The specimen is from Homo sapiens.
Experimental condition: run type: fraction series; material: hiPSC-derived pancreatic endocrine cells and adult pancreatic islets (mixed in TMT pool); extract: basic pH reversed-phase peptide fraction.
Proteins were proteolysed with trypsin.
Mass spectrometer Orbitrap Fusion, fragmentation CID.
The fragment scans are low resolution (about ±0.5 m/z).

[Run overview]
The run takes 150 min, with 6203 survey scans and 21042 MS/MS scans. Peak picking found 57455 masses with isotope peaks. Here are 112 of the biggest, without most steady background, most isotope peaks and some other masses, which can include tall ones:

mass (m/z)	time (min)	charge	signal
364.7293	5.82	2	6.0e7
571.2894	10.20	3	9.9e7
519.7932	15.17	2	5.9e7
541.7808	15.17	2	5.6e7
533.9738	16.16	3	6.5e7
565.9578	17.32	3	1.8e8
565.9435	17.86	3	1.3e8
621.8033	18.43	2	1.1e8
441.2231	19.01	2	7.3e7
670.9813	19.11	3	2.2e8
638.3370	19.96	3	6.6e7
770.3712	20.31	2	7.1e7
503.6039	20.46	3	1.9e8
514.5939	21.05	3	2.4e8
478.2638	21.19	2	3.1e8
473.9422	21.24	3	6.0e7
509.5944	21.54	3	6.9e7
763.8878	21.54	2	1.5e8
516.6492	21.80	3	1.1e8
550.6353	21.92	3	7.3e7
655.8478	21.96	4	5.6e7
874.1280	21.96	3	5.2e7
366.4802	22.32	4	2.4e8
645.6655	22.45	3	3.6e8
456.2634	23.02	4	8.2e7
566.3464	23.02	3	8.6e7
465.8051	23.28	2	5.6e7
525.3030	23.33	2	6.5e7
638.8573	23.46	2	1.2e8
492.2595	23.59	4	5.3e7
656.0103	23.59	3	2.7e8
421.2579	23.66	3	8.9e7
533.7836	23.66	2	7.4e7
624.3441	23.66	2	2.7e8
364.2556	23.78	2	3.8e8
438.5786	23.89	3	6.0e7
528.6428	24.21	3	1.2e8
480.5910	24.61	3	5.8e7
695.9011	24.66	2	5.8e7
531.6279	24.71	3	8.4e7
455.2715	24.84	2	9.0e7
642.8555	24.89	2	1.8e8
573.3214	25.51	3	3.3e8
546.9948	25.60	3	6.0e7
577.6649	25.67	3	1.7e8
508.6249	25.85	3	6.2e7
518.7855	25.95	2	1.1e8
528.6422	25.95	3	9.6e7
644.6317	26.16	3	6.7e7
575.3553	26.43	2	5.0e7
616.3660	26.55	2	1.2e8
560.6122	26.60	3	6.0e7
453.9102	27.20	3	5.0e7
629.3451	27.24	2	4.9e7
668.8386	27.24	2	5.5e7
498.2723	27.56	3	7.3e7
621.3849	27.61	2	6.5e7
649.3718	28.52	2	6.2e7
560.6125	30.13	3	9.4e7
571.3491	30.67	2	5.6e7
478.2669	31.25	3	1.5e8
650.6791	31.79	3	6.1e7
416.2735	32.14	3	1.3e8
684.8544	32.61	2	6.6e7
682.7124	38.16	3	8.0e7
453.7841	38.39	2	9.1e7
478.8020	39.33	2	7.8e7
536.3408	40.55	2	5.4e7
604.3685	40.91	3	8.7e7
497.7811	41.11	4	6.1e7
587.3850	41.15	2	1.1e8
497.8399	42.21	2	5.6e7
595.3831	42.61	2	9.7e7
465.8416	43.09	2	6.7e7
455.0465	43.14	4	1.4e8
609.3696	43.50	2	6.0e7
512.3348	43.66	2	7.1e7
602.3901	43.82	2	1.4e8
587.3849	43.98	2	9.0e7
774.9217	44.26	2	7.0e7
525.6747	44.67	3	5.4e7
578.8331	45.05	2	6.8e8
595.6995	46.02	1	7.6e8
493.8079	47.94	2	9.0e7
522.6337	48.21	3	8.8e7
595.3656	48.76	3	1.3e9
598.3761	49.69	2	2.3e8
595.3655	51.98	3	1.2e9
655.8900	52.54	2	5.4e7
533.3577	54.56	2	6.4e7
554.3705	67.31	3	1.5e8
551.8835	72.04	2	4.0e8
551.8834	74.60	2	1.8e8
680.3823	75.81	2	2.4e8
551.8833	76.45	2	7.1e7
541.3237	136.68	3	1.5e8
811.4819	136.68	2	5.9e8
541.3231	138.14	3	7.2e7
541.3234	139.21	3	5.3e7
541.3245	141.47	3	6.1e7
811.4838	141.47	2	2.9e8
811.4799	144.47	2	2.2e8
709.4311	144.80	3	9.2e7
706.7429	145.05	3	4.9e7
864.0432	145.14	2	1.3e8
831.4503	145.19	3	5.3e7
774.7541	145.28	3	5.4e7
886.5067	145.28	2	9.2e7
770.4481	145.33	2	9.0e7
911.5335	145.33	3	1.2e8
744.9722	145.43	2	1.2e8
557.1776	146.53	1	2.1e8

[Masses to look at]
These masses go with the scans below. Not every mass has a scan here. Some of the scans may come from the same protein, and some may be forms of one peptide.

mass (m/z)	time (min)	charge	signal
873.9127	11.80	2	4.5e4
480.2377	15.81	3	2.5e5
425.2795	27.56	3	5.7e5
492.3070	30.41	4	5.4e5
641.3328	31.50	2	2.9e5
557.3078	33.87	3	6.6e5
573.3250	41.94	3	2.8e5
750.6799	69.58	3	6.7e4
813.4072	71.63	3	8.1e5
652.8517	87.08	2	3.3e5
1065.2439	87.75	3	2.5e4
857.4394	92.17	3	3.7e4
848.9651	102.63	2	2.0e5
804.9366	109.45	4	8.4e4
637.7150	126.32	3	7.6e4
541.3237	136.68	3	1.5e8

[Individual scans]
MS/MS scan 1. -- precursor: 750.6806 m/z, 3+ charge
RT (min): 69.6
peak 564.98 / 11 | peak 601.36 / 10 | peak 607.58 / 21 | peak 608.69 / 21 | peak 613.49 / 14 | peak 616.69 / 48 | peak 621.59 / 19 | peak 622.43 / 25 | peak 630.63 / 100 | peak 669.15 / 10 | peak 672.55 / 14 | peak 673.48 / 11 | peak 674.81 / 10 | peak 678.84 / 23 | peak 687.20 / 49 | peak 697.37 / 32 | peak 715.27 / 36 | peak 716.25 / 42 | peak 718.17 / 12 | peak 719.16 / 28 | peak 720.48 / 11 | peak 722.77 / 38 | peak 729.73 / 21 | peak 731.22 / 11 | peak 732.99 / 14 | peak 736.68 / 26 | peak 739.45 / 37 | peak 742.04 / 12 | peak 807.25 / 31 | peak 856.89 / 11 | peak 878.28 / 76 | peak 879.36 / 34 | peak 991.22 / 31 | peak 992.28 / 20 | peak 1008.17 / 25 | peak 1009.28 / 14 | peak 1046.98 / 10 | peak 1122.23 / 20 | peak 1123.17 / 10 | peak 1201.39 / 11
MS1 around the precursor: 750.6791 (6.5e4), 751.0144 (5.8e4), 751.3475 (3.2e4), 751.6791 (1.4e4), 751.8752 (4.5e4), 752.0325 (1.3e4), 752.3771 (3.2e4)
Proposed peptides:
1) (tmt)-MLC(cam)QMDNHLAC(cam)VNC(cam)VR (90%)
Fragment annotation:
807.25: y6
878.28: y7
991.22: y8
564.98: y9++
1008.17: b6
1122.23: b7
687.20: b9++
722.77: b10++
630.63: y15+++ or b8++
879.36: y7 iso1
992.28: y8 iso1
1009.28: b6 iso1
1123.17: b7 iso1

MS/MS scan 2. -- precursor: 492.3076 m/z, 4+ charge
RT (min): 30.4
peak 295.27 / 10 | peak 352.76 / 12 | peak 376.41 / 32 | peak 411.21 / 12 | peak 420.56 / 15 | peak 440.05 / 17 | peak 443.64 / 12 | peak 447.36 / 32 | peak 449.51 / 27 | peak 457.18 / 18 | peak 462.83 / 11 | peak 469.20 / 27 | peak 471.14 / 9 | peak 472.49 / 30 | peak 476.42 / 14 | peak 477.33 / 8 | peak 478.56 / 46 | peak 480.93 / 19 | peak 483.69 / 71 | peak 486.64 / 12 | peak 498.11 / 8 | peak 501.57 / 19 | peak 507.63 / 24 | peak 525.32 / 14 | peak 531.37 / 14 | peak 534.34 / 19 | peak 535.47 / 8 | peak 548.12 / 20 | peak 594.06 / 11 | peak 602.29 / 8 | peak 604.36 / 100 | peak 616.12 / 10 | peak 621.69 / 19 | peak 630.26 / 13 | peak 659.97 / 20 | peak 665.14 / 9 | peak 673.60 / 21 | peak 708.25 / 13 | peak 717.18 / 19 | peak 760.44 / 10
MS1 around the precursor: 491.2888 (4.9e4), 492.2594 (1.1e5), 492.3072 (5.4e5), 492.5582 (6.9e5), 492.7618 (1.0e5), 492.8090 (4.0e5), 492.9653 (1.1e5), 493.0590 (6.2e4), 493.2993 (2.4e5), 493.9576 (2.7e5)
Proposed peptides:
1) (tmt)-SK(tmt)RPALFSSSAK(tmt) (90%)
Fragment annotation:
376.41: y1
447.36: y2
534.34: y3
630.26: b7++
673.60: b8++
717.18: b9++
478.56: b9+++
760.44: b10++
604.36: y4-NH3
535.47: y3 iso1

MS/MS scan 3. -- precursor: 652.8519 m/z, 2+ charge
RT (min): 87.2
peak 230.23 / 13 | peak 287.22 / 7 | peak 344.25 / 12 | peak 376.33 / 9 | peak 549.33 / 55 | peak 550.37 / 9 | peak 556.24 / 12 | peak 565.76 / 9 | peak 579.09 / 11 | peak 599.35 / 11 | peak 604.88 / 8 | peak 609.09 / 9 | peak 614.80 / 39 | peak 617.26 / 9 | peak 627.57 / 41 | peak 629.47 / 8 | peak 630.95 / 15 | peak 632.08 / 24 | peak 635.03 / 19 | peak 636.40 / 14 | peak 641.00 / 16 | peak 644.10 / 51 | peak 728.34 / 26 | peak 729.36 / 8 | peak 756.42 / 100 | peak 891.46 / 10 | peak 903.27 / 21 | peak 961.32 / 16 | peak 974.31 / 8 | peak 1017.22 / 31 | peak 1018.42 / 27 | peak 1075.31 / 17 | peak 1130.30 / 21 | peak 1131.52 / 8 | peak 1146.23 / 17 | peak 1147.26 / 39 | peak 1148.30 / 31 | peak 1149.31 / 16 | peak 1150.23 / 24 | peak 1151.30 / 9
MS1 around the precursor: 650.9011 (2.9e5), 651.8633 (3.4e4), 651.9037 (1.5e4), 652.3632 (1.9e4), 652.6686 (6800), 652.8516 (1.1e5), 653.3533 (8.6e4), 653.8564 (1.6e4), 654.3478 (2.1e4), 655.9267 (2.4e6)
Proposed peptides:
1) (tmt)-GGPWEFNLR (99%)
Fragment annotation:
549.33: y4
961.32: y7
287.22: b1
344.25: b2
756.42: b5
903.27: b6
1017.22: b7
1130.30: b8
728.34: a5
644.10: parent-H2O++
550.37: y4 iso1

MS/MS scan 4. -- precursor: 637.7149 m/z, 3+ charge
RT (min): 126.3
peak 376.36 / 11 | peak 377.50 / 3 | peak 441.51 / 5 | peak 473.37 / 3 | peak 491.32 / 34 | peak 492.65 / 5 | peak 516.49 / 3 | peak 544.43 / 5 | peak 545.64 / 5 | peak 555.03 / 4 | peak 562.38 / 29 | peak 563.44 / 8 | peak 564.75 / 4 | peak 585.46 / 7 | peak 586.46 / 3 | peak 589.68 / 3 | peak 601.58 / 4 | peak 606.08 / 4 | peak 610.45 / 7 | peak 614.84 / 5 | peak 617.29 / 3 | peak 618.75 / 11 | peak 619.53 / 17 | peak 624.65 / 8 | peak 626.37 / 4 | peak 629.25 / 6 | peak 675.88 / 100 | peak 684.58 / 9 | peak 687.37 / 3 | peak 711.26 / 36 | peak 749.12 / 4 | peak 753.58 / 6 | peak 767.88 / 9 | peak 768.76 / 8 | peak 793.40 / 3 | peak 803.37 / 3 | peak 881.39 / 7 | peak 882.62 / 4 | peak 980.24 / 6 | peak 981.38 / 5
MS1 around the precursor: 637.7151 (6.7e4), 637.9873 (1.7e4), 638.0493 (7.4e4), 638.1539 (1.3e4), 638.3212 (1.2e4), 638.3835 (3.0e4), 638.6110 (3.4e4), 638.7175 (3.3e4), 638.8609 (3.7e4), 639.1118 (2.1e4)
Proposed peptides:
1) (tmt)-LLEPAQVQQLADK(tmt) (99%)
Fragment annotation:
376.36: y1
491.32: y2
562.38: y3
585.46: b3
753.58: b5
441.51: b6++
555.03: b8++
618.75: b9++
675.88: b10++
711.26: b11++
473.37: y2-H2O
544.43: y3-H2O
377.50: y1 iso1
563.44: y3 iso1
586.46: b3 iso1

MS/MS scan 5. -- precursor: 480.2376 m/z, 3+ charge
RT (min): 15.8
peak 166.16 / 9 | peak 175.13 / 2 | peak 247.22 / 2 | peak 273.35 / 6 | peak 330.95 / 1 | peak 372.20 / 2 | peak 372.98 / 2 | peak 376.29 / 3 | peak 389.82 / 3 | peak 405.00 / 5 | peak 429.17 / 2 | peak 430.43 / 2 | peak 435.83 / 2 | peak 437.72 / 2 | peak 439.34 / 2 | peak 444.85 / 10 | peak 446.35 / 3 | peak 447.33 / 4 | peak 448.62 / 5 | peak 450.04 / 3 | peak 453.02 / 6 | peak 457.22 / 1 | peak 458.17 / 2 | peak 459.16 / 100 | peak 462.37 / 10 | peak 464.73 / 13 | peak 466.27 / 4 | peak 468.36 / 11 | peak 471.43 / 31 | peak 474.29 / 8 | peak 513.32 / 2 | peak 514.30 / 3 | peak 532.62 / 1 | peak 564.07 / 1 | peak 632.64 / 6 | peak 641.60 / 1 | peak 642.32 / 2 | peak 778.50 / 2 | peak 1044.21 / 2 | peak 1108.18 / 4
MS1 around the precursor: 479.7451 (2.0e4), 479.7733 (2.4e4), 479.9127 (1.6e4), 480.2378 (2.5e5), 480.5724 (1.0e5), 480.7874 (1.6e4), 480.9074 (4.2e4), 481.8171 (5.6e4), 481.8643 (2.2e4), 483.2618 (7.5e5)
Proposed peptides:
1) (tmt)-C(cam)LEM(ox)DVDRR (90%)
Fragment annotation:
166.16: y2++
446.35: y3
273.35: y4++
468.36: y7++
632.64: b8++
429.17: y3-NH3
474.29: parent-H2O+++

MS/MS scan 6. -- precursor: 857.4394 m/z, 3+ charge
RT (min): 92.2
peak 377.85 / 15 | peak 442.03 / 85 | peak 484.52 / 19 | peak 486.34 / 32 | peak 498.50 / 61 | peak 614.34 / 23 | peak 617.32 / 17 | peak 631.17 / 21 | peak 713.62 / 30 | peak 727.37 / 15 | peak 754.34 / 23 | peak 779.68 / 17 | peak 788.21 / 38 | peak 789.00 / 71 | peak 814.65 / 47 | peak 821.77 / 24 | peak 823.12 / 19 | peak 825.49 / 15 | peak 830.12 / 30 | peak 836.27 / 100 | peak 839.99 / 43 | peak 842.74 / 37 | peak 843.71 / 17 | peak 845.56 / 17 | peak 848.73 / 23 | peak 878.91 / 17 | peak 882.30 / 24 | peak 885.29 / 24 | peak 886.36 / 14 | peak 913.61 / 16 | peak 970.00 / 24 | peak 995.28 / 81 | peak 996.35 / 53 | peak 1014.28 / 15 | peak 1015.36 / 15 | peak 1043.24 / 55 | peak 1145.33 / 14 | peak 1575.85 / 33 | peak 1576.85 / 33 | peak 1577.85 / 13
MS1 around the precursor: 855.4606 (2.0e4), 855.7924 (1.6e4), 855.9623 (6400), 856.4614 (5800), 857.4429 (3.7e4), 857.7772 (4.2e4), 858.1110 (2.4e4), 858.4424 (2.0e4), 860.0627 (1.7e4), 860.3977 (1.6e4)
Proposed peptides:
1) (tmt)-QC(cam)VHQIPSVM(ox)MEASIQPITR (90%)
2) (tmt)-QC(cam)VHQIPSVMM(ox)EASIQPITR (5%)
The fragments leave the site open.
Fragment annotation under the best match:
486.34: y4
614.34: y5
727.37: y6
814.65: y7
885.29: y8
1014.28: y9
1145.33: y10
1575.85: y14
788.21: y14++
617.32: b3
754.34: b4
377.85: b4++
882.30: b5
442.03: b5++
995.28: b6
498.50: b6++
713.62: b10++
878.91: b13++
1043.24: b16++
913.61: b14-H2O++
970.00: b15-H2O++
886.36: y8 iso1
996.35: b6 iso1
1576.85: y14 iso1

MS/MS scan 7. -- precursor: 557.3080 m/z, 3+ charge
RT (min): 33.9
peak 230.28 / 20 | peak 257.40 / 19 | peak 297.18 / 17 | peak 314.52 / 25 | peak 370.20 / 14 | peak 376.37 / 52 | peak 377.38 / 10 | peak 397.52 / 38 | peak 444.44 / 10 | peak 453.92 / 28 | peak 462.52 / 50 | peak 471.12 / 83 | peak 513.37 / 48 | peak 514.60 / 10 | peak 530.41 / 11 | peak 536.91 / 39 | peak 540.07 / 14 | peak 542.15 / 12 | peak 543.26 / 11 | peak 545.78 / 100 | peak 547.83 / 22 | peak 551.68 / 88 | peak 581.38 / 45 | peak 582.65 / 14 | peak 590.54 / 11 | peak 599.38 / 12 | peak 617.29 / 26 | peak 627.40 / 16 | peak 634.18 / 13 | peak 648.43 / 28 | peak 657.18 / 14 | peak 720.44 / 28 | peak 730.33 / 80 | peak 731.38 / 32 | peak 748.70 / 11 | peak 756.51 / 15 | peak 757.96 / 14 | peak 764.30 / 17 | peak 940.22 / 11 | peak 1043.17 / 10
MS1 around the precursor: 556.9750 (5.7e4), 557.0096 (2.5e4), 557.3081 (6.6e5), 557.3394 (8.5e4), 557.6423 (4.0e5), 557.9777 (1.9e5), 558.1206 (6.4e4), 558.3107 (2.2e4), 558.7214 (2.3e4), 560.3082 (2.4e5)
Proposed peptides:
1) (tmt)-WNSLPSENHK(tmt) (99%)
Fragment annotation:
376.37: y1
513.37: y2
257.40: y2++
627.40: y3
756.51: y4
471.12: y6++
530.41: b2
617.29: b3
730.33: b4
599.38: b3-H2O
314.52: y6+++ or y3++
551.68: parent-H2O+++
377.38: y1 iso1
731.38: b4 iso1

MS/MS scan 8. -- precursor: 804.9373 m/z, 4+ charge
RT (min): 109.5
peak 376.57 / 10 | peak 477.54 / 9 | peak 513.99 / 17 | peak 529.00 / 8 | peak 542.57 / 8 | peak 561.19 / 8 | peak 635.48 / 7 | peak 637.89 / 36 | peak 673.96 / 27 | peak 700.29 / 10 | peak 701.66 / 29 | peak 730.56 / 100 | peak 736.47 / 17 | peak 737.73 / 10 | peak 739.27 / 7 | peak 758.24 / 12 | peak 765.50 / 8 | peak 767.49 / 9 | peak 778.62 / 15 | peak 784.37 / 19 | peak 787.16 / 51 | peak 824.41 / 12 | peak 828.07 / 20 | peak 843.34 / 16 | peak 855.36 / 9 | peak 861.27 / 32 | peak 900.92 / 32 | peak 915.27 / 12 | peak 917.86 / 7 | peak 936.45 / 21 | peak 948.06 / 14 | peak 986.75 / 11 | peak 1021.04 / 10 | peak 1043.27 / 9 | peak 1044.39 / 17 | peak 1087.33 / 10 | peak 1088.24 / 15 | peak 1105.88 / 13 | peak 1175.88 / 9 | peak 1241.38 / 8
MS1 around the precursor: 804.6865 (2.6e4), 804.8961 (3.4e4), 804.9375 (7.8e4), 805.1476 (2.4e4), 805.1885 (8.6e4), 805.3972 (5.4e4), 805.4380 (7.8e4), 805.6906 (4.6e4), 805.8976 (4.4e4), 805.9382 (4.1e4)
Proposed peptides:
1) (tmt)-VVNMNQQSDTADLLGGYK(tmt)PVDHK(tmt) (99%)
Fragment annotation:
824.41: y5
900.92: y12++
936.45: y13++
986.75: y14++
1044.39: y15++
1087.33: y16++
787.16: b5
915.27: b6
1043.27: b7
673.96: b10++
948.06: b22+++
700.29: b11-H2O++

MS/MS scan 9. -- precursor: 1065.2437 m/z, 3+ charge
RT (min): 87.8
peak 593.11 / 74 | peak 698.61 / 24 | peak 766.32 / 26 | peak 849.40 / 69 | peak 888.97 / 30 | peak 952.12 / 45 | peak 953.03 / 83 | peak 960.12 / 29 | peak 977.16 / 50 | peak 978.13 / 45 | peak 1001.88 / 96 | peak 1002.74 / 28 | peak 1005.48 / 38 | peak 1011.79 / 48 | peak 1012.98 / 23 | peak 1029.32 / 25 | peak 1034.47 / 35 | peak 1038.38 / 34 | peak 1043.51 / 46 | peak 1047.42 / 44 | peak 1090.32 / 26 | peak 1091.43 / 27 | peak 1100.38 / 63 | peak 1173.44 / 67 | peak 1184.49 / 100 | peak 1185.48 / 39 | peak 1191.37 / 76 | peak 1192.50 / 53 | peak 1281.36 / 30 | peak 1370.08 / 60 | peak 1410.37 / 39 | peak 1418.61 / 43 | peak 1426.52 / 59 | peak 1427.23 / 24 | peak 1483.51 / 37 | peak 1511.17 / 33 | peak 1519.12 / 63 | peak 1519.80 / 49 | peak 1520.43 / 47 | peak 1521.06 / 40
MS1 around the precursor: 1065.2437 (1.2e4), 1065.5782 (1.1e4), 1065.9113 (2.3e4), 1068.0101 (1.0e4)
Proposed peptides:
1) (tmt)-ILGENAK(tmt)PNYGC(cam)QVTIQSEQEK(tmt) (99%)
Fragment annotation:
849.40: y5
977.16: y6
1090.32: y7
1191.37: y8
1418.61: y10
1005.48: y15++
1370.08: y20++
1426.52: y21++
1184.49: b7
698.61: b9++
952.12: b13++
1001.88: b14++
960.12: y6-NH3
1173.44: b17++ or y8-H2O
1281.36: b19++ or b8
1185.48: b7 iso1
1192.50: y8 iso1

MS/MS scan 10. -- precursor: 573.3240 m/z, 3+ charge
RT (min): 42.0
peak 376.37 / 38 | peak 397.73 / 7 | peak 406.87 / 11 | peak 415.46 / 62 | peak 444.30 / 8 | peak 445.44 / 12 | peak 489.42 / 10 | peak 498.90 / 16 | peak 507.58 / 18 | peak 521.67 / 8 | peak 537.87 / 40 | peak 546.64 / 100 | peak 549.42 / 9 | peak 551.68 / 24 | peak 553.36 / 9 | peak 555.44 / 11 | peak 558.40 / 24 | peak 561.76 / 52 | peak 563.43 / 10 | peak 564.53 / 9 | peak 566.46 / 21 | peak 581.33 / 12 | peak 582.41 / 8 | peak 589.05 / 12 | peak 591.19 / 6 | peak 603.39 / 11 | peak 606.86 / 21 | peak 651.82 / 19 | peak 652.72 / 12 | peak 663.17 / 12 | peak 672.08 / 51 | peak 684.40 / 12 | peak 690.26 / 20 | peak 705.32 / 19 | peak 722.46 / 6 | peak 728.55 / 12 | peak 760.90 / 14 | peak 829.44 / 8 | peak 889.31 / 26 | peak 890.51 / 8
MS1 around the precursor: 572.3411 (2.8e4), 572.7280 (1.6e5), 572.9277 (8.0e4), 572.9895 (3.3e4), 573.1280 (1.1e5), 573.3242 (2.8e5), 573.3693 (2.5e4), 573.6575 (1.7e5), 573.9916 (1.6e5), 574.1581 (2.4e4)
Proposed peptides:
1) (tmt)-IM(ox)QSPSPENLK(tmt) (99%)
Fragment annotation:
376.37: y1
489.42: y2
603.39: y3
829.44: y5
415.46: y5++
507.58: y7++
705.32: b4
889.31: b6
445.44: b6++
558.40: b8++
672.08: b10++
549.42: b8-H2O++

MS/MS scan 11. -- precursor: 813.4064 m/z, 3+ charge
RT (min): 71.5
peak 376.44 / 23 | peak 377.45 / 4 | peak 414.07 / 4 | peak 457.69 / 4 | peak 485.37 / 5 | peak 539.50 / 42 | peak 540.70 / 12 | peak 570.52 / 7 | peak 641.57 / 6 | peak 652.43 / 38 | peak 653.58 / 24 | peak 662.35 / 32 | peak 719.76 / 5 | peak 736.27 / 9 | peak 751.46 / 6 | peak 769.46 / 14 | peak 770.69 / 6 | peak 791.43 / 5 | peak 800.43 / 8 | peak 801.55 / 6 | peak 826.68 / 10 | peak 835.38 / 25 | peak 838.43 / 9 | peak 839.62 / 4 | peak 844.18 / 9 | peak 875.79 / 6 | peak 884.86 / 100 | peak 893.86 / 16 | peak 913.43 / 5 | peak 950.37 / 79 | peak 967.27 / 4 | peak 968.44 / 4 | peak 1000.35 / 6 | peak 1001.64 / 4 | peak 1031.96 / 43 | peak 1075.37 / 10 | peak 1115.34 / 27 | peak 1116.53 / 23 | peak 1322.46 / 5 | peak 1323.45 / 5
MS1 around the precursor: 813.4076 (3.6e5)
Proposed peptides: not identified

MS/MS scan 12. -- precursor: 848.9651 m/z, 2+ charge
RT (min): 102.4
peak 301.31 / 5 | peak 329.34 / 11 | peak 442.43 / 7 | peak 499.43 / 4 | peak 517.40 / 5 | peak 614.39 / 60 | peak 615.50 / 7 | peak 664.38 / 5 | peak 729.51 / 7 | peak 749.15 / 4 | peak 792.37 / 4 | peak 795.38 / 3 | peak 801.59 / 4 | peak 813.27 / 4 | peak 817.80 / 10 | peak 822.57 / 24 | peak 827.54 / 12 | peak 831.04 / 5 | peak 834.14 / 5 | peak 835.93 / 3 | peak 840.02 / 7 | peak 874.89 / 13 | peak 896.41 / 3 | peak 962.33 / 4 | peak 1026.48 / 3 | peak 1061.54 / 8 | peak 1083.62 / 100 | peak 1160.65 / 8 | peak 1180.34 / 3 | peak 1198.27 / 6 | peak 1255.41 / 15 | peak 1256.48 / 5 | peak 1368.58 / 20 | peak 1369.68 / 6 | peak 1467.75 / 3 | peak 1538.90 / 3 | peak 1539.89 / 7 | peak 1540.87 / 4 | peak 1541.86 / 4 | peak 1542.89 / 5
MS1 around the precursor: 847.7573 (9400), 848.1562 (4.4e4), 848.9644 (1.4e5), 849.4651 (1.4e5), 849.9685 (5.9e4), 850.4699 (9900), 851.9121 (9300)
Proposed peptides:
1) (tmt)-TVEELFVNC(cam)K(tmt) (45%)
Fragment annotation:
896.41: y5
801.59: b5
840.02: parent-H2O++

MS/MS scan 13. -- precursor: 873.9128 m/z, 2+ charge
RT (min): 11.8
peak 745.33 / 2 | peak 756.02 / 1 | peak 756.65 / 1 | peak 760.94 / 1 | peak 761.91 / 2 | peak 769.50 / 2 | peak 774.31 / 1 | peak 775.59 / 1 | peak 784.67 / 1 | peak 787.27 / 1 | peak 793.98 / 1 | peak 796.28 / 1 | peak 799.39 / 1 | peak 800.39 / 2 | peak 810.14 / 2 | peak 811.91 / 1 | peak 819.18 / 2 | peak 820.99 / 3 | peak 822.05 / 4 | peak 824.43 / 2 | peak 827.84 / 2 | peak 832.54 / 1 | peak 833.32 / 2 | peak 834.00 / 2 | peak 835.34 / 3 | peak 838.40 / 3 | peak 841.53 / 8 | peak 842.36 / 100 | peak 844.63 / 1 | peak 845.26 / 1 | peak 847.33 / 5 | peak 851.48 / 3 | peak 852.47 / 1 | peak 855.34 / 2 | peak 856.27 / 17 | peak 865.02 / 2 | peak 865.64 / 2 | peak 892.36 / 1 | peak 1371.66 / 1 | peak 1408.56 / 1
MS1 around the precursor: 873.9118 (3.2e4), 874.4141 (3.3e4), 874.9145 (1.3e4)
Proposed peptides:
1) (tmt)-M(ox)TASYEQASQETR (60%)
Fragment annotation: no assignments

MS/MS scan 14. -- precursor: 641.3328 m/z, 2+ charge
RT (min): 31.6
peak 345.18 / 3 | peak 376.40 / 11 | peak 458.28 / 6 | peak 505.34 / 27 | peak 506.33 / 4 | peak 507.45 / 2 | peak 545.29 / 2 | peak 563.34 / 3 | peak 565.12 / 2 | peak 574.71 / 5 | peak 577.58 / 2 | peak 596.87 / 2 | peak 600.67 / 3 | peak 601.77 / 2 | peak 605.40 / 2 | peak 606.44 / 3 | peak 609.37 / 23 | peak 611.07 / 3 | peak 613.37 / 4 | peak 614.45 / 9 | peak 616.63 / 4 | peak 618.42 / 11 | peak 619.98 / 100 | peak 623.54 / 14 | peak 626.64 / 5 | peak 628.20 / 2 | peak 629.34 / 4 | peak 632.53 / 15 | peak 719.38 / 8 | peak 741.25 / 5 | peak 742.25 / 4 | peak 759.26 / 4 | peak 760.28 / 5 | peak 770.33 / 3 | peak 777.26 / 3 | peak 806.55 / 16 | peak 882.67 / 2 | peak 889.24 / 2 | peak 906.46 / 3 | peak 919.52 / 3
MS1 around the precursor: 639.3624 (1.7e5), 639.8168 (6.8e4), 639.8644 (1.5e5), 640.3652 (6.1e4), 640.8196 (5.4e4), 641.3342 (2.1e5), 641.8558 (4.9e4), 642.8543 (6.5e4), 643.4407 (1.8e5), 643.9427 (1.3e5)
Proposed peptides:
1) (ac)-MNGMSVLMK(tmt) (98%)
Fragment annotation:
376.40: y1
719.38: y4
806.55: y5
345.18: b3
563.34: b5
906.46: b8
919.52: y6-H2O
458.28: b4-H2O
545.29: b5-H2O
632.53: parent-H2O++

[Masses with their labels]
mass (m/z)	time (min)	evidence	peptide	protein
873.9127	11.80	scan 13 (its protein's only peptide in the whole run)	(tmt)-M(ox)TASYEQASQETR (uncertain)	RESF1, if the peptide is right (rests on one peptide)
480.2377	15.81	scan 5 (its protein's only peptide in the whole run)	(tmt)-C(cam)LEM(ox)DVDRR	PAK3 (rests on one peptide)
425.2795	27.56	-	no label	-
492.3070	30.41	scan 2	(tmt)-SK(tmt)RPALFSSSAK(tmt)	GTF3C5
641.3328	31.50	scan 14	(ac)-MNGMSVLMK(tmt)	XXYLT1
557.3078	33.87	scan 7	(tmt)-WNSLPSENHK(tmt)	TOMM34
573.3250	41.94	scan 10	(tmt)-IM(ox)QSPSPENLK(tmt)	MDN1
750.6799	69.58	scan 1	(tmt)-MLC(cam)QMDNHLAC(cam)VNC(cam)VR	HIRA
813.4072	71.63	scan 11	no label	-
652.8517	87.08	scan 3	(tmt)-GGPWEFNLR	MDN1
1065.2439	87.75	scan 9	(tmt)-ILGENAK(tmt)PNYGC(cam)QVTIQSEQEK(tmt)	ASCC3
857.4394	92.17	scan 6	(tmt)-QC(cam)VHQIPSVM(ox)MEASIQPITR (site uncertain)	ASCC3
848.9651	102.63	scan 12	(tmt)-TVEELFVNC(cam)K(tmt) (only a guess)	ASCC3, if the peptide is right
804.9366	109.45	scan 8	(tmt)-VVNMNQQSDTADLLGGYK(tmt)PVDHK(tmt)	MDN1
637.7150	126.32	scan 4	(tmt)-LLEPAQVQQLADK(tmt)	XXYLT1 (or a close relative)
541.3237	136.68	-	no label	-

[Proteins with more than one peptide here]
- Scans 3, 8 and 10: 3 peptides of Midasin (MDN1, Q9NU22). These scans cover residues 700-722, 1941-1949 and 2489-2499 of its 5596 residues.
- Scans 4 and 14: 2 peptides of Isoform 3 of Xyloside xylosyltransferase 1 (XXYLT1, Q8NBI6-3). These scans cover residues 1-9 and 103-115 of its 187 residues. 1 of the peptides could also come from a close relative.
- Scans 6 and 9: 2 peptides of Activating signal cointegrator 1 complex subunit 3 (ASCC3, Q8N3C0). These scans cover residues 313-334 and 1174-1193 of its 2202 residues. Scan 12 may belong here too.